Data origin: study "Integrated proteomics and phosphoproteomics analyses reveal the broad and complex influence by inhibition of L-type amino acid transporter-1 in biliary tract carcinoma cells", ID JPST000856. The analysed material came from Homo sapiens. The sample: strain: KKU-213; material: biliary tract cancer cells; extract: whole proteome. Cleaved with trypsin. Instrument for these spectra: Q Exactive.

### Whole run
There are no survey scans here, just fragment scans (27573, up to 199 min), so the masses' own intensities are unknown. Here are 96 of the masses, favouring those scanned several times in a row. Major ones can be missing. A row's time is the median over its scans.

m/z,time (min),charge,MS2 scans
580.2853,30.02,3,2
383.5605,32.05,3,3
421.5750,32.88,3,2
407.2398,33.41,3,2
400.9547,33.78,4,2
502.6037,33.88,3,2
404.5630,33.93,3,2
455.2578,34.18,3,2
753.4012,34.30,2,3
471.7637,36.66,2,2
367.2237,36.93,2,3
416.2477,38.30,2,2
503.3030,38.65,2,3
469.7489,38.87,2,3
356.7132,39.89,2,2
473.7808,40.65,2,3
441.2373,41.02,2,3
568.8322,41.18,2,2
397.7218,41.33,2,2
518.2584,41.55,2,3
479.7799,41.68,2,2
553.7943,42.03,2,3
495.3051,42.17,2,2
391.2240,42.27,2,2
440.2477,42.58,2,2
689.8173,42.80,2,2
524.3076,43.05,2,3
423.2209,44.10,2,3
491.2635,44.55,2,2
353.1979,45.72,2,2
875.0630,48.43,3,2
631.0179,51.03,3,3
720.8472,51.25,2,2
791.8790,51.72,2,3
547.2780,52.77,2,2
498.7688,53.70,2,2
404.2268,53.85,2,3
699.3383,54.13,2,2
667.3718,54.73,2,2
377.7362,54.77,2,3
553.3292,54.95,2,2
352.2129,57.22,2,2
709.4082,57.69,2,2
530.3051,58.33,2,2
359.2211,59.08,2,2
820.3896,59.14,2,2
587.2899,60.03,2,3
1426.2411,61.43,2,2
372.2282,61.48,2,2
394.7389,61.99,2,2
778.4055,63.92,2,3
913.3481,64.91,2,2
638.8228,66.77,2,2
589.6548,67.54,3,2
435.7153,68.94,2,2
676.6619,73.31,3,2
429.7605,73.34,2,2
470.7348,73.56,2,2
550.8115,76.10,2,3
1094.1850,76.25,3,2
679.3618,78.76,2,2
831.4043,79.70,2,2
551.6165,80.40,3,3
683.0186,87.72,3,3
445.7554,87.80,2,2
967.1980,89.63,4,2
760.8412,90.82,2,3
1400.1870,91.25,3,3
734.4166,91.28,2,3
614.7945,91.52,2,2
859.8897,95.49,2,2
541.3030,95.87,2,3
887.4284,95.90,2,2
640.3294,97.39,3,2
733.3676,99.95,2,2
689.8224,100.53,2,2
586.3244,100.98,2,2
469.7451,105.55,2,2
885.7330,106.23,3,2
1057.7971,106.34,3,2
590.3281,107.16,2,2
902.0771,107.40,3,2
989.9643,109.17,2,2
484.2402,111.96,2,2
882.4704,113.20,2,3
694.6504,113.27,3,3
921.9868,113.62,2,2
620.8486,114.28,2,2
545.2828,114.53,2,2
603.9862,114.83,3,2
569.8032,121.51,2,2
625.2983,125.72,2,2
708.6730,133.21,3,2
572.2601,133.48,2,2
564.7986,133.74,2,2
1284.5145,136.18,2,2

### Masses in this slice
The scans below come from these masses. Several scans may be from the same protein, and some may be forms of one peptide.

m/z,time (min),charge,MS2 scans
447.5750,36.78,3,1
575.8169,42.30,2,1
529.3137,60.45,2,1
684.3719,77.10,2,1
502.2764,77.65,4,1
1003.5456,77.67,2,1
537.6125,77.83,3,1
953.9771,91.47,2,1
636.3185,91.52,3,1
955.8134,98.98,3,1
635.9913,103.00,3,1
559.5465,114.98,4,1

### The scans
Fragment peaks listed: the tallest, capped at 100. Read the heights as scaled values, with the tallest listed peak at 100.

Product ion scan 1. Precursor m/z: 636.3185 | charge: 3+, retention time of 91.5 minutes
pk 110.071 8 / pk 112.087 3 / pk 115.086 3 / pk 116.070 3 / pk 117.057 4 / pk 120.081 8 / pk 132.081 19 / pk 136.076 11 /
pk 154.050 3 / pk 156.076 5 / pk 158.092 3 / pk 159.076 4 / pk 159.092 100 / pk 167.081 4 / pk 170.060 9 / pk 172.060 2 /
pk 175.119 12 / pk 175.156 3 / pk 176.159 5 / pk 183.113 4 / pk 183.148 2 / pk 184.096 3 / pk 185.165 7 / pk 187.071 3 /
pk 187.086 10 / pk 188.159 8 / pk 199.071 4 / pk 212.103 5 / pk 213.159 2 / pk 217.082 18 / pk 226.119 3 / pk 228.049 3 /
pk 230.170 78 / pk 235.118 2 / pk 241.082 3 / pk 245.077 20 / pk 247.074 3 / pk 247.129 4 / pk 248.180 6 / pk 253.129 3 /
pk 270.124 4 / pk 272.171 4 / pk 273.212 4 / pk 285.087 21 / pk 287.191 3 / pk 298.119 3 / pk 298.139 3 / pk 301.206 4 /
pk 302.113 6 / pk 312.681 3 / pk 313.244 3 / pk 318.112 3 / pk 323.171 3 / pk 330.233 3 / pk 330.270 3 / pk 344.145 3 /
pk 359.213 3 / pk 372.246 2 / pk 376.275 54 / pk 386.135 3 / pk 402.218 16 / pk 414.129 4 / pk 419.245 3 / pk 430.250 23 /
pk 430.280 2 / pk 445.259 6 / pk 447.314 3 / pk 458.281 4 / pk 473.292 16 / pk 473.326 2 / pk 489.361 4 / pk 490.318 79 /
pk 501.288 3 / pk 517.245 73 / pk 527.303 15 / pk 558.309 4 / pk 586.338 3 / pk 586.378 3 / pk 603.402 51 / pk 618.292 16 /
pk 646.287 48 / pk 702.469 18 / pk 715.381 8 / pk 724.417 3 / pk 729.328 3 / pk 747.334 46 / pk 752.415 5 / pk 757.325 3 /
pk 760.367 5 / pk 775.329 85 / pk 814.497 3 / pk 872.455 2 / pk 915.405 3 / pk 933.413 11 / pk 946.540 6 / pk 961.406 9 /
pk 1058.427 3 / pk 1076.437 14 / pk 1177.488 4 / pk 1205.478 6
Interpreted peaks:
376.275 y(1) +K[TMT6plex]
490.318 y(2) +N
603.402 y(3) +L
702.469 y(4) +V
946.540 y(6) +N[Deamidated]E
287.191 b(1) +[TMT6plex]-G
402.218 b(2) +D
517.245 b(3) +D
646.287 b(4) +E
775.329 b(5) +E
961.406 b(6) +W
1076.437 b(7) +N[Deamidated]
1205.478 b(8) +E
473.292 y(2)-NH3
586.378 y(3)-NH3
757.325 b(5)-H2O
1058.427 b(7)-H2O
618.292 a(4)
747.334 a(5)
933.413 a(6)
1177.488 a(8)
185.165 internal VL-CO
213.159 internal VL
217.082 internal DE-CO
245.077 internal DE
302.113 internal WN[Deamidated]
344.145 internal N[Deamidated]EV
159.092 Imm-W
230.170 intact tag
Possible sequences:
1) [TMT6plex]-GDDEEWN[Deamidated]EVLNK[TMT6plex] (99%)

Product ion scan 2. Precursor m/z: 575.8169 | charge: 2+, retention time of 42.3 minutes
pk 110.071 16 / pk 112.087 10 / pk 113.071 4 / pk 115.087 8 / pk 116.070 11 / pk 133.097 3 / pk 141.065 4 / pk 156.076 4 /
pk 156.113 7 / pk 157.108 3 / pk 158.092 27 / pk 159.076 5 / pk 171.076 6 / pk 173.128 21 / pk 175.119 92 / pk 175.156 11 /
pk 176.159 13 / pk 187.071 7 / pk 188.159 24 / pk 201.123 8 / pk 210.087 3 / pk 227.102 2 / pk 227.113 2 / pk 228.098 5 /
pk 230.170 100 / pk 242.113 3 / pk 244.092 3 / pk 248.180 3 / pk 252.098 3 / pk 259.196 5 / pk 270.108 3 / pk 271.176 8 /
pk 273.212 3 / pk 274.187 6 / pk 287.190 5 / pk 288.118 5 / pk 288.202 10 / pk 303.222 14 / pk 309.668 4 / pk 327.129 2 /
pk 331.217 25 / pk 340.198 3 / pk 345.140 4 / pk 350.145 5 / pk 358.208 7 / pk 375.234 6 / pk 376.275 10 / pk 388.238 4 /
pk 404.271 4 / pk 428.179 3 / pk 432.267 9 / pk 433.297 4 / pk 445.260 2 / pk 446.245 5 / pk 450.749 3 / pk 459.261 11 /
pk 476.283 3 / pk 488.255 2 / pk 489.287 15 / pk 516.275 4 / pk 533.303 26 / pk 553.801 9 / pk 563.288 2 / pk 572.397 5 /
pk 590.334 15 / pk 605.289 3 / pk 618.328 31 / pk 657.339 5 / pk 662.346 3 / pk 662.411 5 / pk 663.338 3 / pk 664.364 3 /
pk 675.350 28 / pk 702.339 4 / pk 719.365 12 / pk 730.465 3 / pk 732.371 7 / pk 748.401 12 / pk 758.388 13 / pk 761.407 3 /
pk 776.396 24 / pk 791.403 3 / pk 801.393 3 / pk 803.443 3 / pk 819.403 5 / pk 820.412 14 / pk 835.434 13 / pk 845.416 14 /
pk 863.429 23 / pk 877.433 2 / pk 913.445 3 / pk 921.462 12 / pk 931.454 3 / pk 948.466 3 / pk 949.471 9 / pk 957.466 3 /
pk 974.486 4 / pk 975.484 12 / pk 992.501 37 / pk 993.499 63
Interpreted peaks:
175.119 y(1) +R
288.202 y(2) +L
375.234 y(3) +S
476.283 y(4) +T
533.303 y(5) +G
662.346 y(6) +E
719.365 y(7) +G
820.412 y(8) +T
331.217 b(1) +[TMT6plex]-T
432.267 b(2) +T
489.287 b(3) +G
618.328 b(4) +E
675.350 b(5) +G
776.396 b(6) +T
863.429 b(7) +S
157.108 y(1)-H2O
158.092 y(1)-NH3
271.176 y(2)-NH3
358.208 y(3)-NH3
516.275 y(5)-NH3
702.339 y(7)-NH3
657.339 b(5)-H2O
758.388 b(6)-H2O
845.416 b(7)-H2O
303.222 a(1)
404.271 a(2)
590.334 a(4)
748.401 a(6)
835.434 a(7)
141.065 internal TG-H2O
159.076 internal TG
173.128 internal SL-CO
187.071 internal GE
201.123 internal SL
244.092 internal GEG
270.108 internal TGE-H2O
288.118 internal TGE
345.140 internal TGEG
112.087 Imm-R-NH3
230.170 intact tag
Possible sequences:
1) [TMT6plex]-TTGEGTSLR (99%)

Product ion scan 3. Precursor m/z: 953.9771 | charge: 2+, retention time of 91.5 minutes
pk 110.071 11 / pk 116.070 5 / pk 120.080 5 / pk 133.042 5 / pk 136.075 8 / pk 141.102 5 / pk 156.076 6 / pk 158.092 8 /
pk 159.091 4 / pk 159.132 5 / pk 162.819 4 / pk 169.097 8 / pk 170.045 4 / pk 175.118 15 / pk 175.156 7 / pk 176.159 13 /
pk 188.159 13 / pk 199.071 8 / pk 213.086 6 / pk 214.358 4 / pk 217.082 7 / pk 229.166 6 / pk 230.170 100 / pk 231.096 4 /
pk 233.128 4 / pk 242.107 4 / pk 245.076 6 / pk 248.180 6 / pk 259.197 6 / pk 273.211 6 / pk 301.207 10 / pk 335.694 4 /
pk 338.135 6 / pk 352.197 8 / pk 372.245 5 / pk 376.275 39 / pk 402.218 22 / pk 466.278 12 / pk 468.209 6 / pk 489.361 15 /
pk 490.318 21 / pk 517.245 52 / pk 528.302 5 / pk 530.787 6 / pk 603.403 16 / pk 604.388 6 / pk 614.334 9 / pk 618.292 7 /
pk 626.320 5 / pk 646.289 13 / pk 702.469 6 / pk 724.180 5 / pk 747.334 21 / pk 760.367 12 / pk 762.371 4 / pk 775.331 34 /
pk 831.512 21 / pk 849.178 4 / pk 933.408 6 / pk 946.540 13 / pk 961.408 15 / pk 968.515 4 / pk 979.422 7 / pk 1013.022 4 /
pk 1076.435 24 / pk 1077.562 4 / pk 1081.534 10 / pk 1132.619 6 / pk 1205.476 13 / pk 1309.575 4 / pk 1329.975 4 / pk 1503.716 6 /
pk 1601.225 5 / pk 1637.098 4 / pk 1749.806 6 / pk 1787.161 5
The same neutral mass as scan 1, at another charge and at about the same time. Recurring here: scan 1's b(6), b(7), b(8), y(1), y(2), y(3), y(4) and y(6).
Interpreted peaks:
376.275 y(1) +K[TMT6plex]
490.318 y(2) +N
603.403 y(3) +L
702.469 y(4) +V
831.512 y(5) +E
946.540 y(6) +N[Deamidated]
1132.619 y(7) +W
402.218 b(2) +[TMT6plex]-GD
517.245 b(3) +D
646.289 b(4) +E
775.331 b(5) +E
961.408 b(6) +W
1076.435 b(7) +N[Deamidated]
1205.476 b(8) +E
259.197 a(1)
618.292 a(4)
747.334 a(5)
933.408 a(6)
159.091 Imm-W
230.170 intact tag
Possible sequences:
1) [TMT6plex]-GDDEEWN[Deamidated]EVLNK[TMT6plex] (99%)

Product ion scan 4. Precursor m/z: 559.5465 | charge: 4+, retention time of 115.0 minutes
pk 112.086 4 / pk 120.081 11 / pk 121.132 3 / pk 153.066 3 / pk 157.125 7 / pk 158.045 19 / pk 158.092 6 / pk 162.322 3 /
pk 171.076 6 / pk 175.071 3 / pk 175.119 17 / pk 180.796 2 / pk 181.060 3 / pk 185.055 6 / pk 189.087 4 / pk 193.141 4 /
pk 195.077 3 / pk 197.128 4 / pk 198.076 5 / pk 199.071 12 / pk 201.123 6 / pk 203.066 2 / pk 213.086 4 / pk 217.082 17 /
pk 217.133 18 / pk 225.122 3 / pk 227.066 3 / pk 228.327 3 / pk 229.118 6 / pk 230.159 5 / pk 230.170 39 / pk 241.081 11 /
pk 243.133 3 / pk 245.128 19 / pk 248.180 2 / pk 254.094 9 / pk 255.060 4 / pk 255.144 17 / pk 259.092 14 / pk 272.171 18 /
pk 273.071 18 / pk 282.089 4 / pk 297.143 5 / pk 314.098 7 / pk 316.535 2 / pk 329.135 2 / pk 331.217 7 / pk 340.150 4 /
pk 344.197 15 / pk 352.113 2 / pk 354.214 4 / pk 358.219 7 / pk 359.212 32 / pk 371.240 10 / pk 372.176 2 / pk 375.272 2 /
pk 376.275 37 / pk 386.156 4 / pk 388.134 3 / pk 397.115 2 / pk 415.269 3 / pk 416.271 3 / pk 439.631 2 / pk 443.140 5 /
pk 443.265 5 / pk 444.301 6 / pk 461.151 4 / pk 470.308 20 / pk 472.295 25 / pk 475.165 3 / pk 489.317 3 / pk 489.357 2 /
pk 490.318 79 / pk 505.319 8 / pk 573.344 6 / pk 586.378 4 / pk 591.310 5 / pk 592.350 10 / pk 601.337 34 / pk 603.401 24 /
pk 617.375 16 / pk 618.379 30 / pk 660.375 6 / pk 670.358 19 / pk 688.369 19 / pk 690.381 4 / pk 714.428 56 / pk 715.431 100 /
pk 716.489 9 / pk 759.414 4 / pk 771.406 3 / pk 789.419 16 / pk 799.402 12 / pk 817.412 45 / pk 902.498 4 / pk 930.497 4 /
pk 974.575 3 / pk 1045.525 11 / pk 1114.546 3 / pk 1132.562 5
Interpreted peaks:
376.275 y(1) +K[TMT6plex]
490.318 y(2) +N
603.401 y(3) +I
716.489 y(4) +L
974.575 y(6) +EE
359.212 b(1) +[TMT6plex]-E
472.295 b(2) +I
601.337 b(3) +E
688.369 b(4) +S
817.412 b(5) +E
930.497 b(6) +I
1045.525 b(7) +D
1132.562 b(8) +S
586.378 y(3)-NH3
670.358 b(4)-H2O
799.402 b(5)-H2O
1114.546 b(8)-H2O
331.217 a(1)
444.301 a(2)
573.344 a(3)
660.375 a(4)
789.419 a(5)
902.498 a(6)
372.176 internal EEL
388.134 internal EEE
461.151 internal DSEE
475.165 internal SEEE
230.170 intact tag
Possible sequences:
1) [TMT6plex]-EIESEIDSEEELINK[TMT6plex] (99%)

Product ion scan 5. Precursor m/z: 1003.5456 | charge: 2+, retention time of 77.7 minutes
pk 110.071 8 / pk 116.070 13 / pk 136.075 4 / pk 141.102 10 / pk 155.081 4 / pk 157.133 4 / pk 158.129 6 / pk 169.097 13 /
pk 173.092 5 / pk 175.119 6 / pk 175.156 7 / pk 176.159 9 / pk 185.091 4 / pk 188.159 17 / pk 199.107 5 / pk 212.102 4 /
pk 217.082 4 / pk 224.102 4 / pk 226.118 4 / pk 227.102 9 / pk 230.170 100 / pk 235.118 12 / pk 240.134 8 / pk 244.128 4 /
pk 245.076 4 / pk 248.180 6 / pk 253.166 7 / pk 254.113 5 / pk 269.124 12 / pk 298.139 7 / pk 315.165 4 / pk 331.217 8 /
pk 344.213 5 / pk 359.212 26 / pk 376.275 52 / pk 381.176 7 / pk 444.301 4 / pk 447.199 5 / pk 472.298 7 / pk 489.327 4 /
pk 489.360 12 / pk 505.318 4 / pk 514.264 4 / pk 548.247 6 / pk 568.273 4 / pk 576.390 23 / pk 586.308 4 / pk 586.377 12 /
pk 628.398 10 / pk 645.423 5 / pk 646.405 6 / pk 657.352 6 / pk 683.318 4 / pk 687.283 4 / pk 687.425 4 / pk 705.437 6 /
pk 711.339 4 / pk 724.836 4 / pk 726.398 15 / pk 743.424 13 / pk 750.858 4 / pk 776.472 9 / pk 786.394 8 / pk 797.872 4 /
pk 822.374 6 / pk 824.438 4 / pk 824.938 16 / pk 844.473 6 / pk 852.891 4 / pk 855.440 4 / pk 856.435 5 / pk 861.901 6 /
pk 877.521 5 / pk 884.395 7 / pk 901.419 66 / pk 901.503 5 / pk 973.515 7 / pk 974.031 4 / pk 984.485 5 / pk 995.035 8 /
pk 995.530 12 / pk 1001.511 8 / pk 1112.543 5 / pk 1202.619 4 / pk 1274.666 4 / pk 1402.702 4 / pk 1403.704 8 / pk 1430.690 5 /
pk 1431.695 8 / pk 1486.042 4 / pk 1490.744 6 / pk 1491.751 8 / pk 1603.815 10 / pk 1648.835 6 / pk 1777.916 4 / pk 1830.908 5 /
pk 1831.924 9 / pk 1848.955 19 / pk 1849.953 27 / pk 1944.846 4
Interpreted peaks:
376.275 y(1) +K[TMT6plex]
489.360 y(2) +I
576.390 y(3) +S
705.437 y(4) +E
776.472 y(5) +A
877.521 y(6) +T
824.438 y(12)²⁺
359.212 b(1) +[TMT6plex]-E
472.298 b(2) +L
628.398 b(3) +R
743.424 b(4) +D
1001.511 b(6) +EE
1430.690 b(10)
687.425 y(4)-H2O
726.398 b(4)-NH3
855.440 b(5)-NH3
984.485 b(6)-NH3
1112.543 b(7)-NH3
750.858 b(11)-NH3²⁺
331.217 a(1)
444.301 a(2)
973.515 a(6)
1402.702 a(10)
995.035 precursor-NH3²⁺
514.264 internal LRDE
230.170 intact tag
995.530 precursor-NH3²⁺+i
Possible sequences:
1) [TMT6plex]-ELRDEEQTAESIK[TMT6plex] (99%)

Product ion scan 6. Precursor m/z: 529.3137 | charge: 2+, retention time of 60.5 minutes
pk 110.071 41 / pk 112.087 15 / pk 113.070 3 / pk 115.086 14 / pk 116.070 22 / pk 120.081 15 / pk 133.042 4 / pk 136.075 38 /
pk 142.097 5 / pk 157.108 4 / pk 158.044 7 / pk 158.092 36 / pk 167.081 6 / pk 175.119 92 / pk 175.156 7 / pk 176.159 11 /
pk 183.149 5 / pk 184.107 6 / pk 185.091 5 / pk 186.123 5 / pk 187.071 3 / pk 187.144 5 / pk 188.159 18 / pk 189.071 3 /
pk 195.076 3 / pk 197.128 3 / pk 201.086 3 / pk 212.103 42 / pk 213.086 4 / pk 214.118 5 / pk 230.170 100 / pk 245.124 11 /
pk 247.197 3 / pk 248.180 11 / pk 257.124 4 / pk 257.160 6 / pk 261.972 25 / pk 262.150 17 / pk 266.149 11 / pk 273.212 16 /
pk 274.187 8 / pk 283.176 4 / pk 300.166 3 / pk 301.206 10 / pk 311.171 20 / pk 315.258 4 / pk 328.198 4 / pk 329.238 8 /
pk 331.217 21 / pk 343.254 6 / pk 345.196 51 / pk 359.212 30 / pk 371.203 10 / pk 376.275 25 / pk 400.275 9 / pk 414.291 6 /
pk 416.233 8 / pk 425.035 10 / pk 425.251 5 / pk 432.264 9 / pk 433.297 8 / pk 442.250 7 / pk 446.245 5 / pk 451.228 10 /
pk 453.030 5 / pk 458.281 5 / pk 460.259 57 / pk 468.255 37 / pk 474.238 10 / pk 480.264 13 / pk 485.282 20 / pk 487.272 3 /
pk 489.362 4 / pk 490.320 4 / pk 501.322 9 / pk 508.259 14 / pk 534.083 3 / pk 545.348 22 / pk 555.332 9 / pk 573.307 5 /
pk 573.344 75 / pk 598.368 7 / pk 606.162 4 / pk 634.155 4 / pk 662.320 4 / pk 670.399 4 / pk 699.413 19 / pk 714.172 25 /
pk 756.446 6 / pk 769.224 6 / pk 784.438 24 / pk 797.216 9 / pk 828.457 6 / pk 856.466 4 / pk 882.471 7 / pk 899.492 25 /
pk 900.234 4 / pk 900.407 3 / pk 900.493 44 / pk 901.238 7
Interpreted peaks:
175.119 y(1) +R
274.187 y(2) +V
485.282 y(4) +PN
598.368 y(5) +L
699.413 y(6) +T
359.212 b(1) +[TMT6plex]-E
460.259 b(2) +T
573.344 b(3) +L
670.399 b(4) +P
784.438 b(5) +N
157.108 y(1)-H2O
158.092 y(1)-NH3
257.160 y(2)-NH3
371.203 y(3)-NH3
468.255 y(4)-NH3
442.250 b(2)-H2O
555.332 b(3)-H2O
331.217 a(1)
432.264 a(2)
545.348 a(3)
756.446 a(5)
311.171 internal PNV
112.087 Imm-R-NH3
230.170 intact tag
Possible sequences:
1) [TMT6plex]-ETLPNVR (99%)

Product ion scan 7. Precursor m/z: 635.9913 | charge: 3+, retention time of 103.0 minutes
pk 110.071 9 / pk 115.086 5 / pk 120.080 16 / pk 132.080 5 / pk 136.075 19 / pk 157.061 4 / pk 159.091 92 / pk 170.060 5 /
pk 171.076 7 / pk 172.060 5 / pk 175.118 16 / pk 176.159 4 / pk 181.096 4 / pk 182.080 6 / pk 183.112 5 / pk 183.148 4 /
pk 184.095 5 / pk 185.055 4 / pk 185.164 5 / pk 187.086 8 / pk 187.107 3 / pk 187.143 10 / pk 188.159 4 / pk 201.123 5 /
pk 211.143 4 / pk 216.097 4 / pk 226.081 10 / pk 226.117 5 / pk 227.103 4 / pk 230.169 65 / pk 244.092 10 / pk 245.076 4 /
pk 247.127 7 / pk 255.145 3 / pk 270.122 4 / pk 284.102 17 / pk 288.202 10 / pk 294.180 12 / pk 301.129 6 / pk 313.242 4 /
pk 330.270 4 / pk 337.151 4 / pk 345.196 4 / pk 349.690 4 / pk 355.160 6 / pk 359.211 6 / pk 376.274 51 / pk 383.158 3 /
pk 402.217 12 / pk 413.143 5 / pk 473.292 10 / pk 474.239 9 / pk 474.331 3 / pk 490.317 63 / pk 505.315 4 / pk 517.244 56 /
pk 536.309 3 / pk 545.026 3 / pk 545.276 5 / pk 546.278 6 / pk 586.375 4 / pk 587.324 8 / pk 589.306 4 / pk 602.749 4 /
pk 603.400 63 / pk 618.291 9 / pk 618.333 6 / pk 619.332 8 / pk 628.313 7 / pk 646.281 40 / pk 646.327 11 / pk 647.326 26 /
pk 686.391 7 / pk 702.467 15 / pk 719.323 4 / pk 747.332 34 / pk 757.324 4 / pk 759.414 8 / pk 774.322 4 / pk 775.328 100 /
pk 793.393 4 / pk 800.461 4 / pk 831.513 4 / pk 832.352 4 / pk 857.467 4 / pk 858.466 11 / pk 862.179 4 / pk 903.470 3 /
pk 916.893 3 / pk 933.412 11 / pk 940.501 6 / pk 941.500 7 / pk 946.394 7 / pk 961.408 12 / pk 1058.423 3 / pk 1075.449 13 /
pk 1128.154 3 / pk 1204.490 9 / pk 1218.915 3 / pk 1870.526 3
Relative to scan 1, the neutral mass is about 0.98 Da lighter. The peaks in common include that scan's b(3), b(4), b(5), b(6), y(1), y(2), y(3) and y(4). Shifted by that mass: scan 1's b(7) to 1075.449, b(8) to 1204.490.
Interpreted peaks:
376.274 y(1) +K[TMT6plex]
490.317 y(2) +N
603.400 y(3) +L
702.467 y(4) +V
831.513 y(5) +E
402.217 b(2) +[TMT6plex]-GD
517.244 b(3) +D
646.281 b(4) +E
775.328 b(5) +E
961.408 b(6) +W
1075.449 b(7) +N
1204.490 b(8) +E
473.292 y(2)-NH3
586.375 y(3)-NH3
757.324 b(5)-H2O
1058.423 b(7)-NH3
618.291 a(4)
747.332 a(5)
933.412 a(6)
216.097 internal NE-CO
226.081 internal NE-H2O
244.092 internal NE
245.076 internal DE
301.129 internal WN
159.091 Imm-W
230.169 intact tag
Possible sequences:
1) [TMT6plex]-GDDEEWNEVLNK[TMT6plex] (99%)

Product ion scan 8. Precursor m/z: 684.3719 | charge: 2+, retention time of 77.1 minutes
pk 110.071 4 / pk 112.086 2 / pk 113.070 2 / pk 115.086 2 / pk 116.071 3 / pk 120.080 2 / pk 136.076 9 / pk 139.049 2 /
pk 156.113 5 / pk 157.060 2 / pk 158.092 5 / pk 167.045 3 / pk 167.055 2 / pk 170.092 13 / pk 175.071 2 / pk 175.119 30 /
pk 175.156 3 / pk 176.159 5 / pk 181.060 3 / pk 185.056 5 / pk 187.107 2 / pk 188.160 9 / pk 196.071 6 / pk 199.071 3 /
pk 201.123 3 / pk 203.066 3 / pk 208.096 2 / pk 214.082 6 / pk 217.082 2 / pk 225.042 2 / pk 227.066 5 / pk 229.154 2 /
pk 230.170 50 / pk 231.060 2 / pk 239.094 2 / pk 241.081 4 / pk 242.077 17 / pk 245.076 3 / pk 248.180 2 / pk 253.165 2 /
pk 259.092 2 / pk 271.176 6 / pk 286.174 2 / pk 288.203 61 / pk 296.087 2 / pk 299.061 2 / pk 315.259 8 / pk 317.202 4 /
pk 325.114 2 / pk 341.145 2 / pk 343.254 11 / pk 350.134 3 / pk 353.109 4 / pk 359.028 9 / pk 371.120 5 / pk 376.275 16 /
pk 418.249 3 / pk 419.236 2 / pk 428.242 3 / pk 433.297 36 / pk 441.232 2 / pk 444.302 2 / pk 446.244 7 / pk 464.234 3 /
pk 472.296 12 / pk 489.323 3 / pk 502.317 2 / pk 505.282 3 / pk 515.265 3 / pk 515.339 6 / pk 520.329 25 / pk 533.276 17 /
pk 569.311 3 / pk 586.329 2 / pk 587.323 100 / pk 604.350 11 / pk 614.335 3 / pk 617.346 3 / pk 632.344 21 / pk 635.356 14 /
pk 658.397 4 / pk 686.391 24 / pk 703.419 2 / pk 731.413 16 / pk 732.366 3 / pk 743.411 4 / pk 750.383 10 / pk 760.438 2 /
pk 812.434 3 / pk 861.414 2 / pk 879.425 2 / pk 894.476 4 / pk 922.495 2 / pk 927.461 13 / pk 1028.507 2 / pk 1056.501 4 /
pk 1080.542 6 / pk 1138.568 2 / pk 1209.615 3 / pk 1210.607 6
Interpreted peaks:
175.119 y(1) +R
288.203 y(2) +I
922.495 y(8)
317.202 b(1) +[TMT6plex]-S
446.244 b(2) +E
533.276 b(3) +S
632.344 b(4) +V
731.413 b(5) +V
894.476 b(6) +Y
1080.542 b(8) +AD
158.092 y(1)-NH3
271.176 y(2)-NH3
515.265 b(3)-H2O
614.335 b(4)-H2O
418.249 a(2)
505.282 a(3)
604.350 a(4)
703.419 a(5)
286.174 internal SVV
350.134 internal YAD
112.086 Imm-R-NH3
136.076 Imm-Y
230.170 intact tag
Possible sequences:
1) [TMT6plex]-SESVVYADIR (99%)

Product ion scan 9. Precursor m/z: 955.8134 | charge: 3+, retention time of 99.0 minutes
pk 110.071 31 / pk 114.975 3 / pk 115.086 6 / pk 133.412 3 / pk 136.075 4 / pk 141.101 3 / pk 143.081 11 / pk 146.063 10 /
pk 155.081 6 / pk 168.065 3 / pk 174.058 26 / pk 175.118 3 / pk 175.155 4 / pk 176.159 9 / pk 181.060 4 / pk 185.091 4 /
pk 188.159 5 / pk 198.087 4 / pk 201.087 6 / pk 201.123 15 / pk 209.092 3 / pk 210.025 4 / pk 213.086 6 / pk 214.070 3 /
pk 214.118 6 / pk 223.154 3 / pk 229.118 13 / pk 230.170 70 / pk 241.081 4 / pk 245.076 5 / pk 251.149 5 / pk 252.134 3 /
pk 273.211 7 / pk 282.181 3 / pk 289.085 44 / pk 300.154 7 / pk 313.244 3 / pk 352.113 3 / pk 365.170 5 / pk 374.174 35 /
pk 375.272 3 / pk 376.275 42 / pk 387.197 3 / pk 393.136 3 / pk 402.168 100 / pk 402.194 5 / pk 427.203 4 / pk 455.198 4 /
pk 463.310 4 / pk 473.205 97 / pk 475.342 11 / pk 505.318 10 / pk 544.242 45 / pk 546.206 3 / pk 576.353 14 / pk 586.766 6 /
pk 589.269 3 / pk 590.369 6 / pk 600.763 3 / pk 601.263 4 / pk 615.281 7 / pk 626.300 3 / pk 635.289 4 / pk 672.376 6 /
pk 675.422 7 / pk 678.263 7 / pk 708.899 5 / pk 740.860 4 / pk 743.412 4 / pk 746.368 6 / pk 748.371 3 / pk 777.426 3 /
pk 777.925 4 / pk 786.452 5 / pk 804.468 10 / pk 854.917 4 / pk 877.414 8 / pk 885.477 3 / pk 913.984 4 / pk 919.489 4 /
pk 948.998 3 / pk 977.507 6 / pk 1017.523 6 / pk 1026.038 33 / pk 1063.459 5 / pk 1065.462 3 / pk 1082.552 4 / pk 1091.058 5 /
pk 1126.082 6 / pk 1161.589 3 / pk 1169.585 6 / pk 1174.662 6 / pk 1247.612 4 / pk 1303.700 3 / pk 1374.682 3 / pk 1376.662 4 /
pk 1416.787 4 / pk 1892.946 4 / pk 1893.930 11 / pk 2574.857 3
Interpreted peaks:
376.275 y(1) +K[TMT6plex]
505.318 y(2) +E
576.353 y(3) +A
675.422 y(4) +V
804.468 y(5) +E
919.489 y(6) +D
1174.662 y(8) +VR
1303.700 y(9) +E
1416.787 y(10) +L
708.899 y(10)²⁺
777.426 y(11)²⁺ +H
948.998 y(15)²⁺
977.507 y(16)²⁺ +G
1026.038 y(17)²⁺ +P
1126.082 y(19)²⁺ +AE
1161.589 y(20)²⁺ +A
174.058 b(1) +[Acetyl]-M
289.085 b(2) +D
402.168 b(3) +L
473.205 b(4) +A
544.242 b(5) +A
615.281 b(6) +A
786.452 y(5)-H2O
1017.523 y(17)-NH3²⁺
455.198 b(4)-H2O
146.063 a(1)
374.174 a(3)
115.086 internal AA-CO
143.081 internal AA
155.081 internal PG
201.087 internal AE
201.123 internal DL-CO
214.118 internal AAA
223.154 internal HL-CO
229.118 internal DL
245.076 internal DE
251.149 internal HL
300.154 internal DLA
110.071 Imm-H
230.170 intact tag
777.925 y(11)²⁺+i
Possible sequences:
1) [Acetyl]-MDLAAAAEPGAGSQHLEVRDEVAEK[TMT6plex] (99%)

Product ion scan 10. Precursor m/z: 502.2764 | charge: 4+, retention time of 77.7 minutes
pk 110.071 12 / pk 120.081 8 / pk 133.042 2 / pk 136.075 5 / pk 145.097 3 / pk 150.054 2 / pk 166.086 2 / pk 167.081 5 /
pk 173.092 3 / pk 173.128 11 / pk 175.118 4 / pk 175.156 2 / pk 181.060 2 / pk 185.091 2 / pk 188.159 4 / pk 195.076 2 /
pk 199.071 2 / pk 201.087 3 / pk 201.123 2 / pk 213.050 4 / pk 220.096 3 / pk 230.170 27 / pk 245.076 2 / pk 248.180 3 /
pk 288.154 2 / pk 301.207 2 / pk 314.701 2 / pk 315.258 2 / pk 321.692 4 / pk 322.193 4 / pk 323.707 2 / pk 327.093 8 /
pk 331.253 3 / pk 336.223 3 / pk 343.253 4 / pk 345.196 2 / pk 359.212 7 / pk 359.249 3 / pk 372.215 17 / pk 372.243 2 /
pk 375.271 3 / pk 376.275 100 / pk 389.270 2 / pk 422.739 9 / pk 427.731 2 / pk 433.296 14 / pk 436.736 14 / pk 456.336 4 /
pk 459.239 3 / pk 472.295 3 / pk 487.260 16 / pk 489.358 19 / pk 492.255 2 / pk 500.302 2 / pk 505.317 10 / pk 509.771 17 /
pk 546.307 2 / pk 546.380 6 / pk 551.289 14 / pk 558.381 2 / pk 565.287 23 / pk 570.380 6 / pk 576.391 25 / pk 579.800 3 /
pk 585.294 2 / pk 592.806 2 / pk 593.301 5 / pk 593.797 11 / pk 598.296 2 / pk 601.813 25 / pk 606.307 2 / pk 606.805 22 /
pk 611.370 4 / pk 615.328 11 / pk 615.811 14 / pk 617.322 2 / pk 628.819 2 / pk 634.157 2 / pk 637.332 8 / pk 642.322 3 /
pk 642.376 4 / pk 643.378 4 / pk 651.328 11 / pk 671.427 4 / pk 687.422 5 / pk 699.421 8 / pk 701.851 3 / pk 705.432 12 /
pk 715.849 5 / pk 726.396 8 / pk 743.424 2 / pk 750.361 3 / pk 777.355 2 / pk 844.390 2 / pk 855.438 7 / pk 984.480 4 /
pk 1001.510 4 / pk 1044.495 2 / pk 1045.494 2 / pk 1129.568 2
Same neutral mass as scan 5, in a different charge state and at about the same time. Shared peaks include that scan's b(1), b(2), b(4), b(6), y(1), y(2), y(3) and y(4).
Interpreted peaks:
376.275 y(1) +K[TMT6plex]
489.358 y(2) +I
576.391 y(3) +S
705.432 y(4) +E
359.212 b(1) +[TMT6plex]-E
472.295 b(2) +L
314.701 b(3)²⁺ +R
743.424 b(4) +D
372.215 b(4)²⁺
436.736 b(5)²⁺ +E
1001.510 b(6) +E
1129.568 b(7) +Q
565.287 b(7)²⁺
615.811 b(8)²⁺ +T
651.328 b(9)²⁺ +A
715.849 b(10)²⁺ +E
359.249 y(1)-NH3
558.381 y(3)-H2O
687.422 y(4)-H2O
611.370 b(3)-NH3
726.396 b(4)-NH3
855.438 b(5)-NH3
427.731 b(5)-H2O²⁺
984.480 b(6)-NH3
492.255 b(6)-H2O²⁺
606.805 b(8)-H2O²⁺
642.322 b(9)-H2O²⁺
750.361 b(11)-H2O²⁺
145.097 internal TA-CO
173.092 internal TA
173.128 internal SI-CO
201.087 internal AE
201.123 internal SI
245.076 internal DE
230.170 intact tag
Possible sequences:
1) [TMT6plex]-ELRDEEQTAESIK[TMT6plex] (99%)

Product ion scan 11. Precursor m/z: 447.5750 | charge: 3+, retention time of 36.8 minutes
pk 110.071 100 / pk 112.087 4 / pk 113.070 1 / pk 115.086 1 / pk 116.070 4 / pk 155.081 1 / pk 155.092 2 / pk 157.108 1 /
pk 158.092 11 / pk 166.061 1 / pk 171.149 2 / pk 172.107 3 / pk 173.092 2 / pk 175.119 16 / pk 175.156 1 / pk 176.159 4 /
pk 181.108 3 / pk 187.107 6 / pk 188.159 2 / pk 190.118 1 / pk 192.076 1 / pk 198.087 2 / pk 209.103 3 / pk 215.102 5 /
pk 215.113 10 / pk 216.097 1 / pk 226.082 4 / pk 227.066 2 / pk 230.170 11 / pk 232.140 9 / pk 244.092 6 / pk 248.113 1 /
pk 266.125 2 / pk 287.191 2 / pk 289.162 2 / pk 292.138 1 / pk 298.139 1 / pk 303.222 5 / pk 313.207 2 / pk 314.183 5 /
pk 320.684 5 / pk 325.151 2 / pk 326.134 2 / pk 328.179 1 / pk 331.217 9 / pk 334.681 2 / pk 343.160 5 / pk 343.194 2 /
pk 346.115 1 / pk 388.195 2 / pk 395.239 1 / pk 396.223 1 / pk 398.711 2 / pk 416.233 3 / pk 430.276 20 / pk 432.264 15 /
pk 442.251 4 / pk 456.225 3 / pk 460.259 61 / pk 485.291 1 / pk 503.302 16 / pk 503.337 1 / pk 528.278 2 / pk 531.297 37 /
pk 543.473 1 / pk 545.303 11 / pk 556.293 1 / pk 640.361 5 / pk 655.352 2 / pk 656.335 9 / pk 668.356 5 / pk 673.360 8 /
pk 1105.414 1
Interpreted peaks:
175.119 y(1) +R
232.140 y(2) +G
430.276 y(4) +VV
545.303 y(5) +D
673.360 y(6) +Q
331.217 b(1) +[TMT6plex]-T
460.259 b(2) +E
531.297 b(3) +A
668.356 b(4) +H
334.681 b(4)²⁺
398.711 b(5)²⁺ +Q
456.225 b(6)²⁺ +D
157.108 y(1)-H2O
158.092 y(1)-NH3
215.113 y(2)-NH3
314.183 y(3)-NH3
528.278 y(5)-NH3
655.352 y(6)-H2O
656.335 y(6)-NH3
328.179 y(6)-H2O²⁺
442.251 b(2)-H2O
303.222 a(1)
432.264 a(2)
503.302 a(3)
640.361 a(4)
181.108 internal AH-CO
187.107 internal DV-CO
209.103 internal AH
215.102 internal DV
216.097 internal QD-CO
244.092 internal QD
266.125 internal HQ
343.160 internal QDV
110.071 Imm-H
112.087 Imm-R-NH3
230.170 intact tag
Possible sequences:
1) [TMT6plex]-TEAHQDVVGR (99%)

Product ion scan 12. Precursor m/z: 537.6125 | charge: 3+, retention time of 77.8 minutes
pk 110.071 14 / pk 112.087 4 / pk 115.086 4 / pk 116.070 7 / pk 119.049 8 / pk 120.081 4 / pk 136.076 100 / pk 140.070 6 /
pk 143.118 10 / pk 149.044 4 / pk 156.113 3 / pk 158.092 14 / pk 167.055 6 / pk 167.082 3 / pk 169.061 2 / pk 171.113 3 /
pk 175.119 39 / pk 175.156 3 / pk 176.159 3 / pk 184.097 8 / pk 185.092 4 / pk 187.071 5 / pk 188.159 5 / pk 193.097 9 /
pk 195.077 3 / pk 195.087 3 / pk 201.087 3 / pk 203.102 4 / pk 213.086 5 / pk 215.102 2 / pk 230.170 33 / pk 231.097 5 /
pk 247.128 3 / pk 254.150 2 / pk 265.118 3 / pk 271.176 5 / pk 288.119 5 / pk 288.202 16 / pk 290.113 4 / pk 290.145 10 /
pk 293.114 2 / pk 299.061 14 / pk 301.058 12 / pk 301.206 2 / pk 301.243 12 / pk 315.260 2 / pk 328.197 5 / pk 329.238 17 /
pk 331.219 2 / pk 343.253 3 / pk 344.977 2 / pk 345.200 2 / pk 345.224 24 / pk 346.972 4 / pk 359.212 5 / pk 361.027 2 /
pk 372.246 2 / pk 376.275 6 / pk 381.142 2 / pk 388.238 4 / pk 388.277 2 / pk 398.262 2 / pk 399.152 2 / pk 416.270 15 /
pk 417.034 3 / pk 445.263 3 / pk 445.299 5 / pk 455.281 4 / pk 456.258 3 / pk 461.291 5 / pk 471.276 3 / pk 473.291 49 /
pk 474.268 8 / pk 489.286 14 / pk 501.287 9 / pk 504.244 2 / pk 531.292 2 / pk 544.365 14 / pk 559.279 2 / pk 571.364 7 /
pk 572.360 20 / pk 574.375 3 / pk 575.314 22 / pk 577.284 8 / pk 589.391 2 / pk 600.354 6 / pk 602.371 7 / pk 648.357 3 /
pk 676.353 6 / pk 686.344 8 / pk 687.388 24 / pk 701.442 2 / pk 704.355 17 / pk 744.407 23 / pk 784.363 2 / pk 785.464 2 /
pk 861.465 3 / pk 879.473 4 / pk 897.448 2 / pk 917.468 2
Interpreted peaks:
175.119 y(1) +R
288.202 y(2) +I
345.224 y(3) +G
474.268 y(4) +E
575.314 y(5) +T
704.355 y(6) +E
329.238 b(1) +[TMT6plex]-V
416.270 b(2) +S
473.291 b(3) +G
572.360 b(4) +V
687.388 b(5) +D
744.407 b(6) +G
158.092 y(1)-NH3
271.176 y(2)-NH3
328.197 y(3)-NH3
456.258 y(4)-H2O
686.344 y(6)-H2O
398.262 b(2)-H2O
455.281 b(3)-H2O
301.243 a(1)
388.277 a(2)
445.299 a(3)
544.365 a(4)
143.118 internal GI-CO
169.061 internal EG-H2O
171.113 internal GI
187.071 internal EG
203.102 internal ET-CO
213.086 internal ET-H2O
215.102 internal VD
231.097 internal ET
265.118 internal YE-CO
288.119 internal TEG
293.114 internal YE
112.087 Imm-R-NH3
136.076 Imm-Y
230.170 intact tag
Possible sequences:
1) [TMT6plex]-VSGVDGYETEGIR (99%)
Probably mixed in: [TMT6plex]-TGTIVVEGHELHDEDIR, charge 4, m/z 538.03; its peaks: b(2) 388.238, b(3) 489.286, b(4) 602.371, b(5) 701.442, y(6) 784.363

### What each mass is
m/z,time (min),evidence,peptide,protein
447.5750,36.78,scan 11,[TMT6plex]-TEAHQDVVGR,NAT10
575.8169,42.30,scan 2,[TMT6plex]-TTGEGTSLR,MCM6
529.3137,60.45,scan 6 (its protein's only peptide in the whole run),[TMT6plex]-ETLPNVR,DR1 (rests on one peptide)
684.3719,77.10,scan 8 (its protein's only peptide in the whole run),[TMT6plex]-SESVVYADIR,MPZL1 (rests on one peptide)
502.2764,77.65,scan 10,[TMT6plex]-ELRDEEQTAESIK[TMT6plex],MCM6
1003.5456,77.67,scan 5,[TMT6plex]-ELRDEEQTAESIK[TMT6plex],MCM6
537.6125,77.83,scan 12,[TMT6plex]-VSGVDGYETEGIR,MCM6
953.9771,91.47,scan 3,[TMT6plex]-GDDEEWN[Deamidated]EVLNK[TMT6plex],NAT10
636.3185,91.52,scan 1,[TMT6plex]-GDDEEWN[Deamidated]EVLNK[TMT6plex],NAT10
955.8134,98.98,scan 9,[Acetyl]-MDLAAAAEPGAGSQHLEVRDEVAEK[TMT6plex],MCM6
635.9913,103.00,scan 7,[TMT6plex]-GDDEEWNEVLNK[TMT6plex],NAT10
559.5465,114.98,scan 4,[TMT6plex]-EIESEIDSEEELINK[TMT6plex],MCM6

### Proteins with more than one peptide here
- Scans 1, 3, 7 and 11: 2 peptides of RNA cytidine acetyltransferase (NAT10, Q9H0A0). These scans cover residues 173-182 and 967-978 of its 1025 residues.
- Scans 2, 4, 5, 9, 10 and 12: 5 peptides of DNA replication licensing factor MCM6 (MCM6, Q14566). These scans cover residues 1-25, 270-282, 314-326, 379-387 and 755-769 of its 821 residues.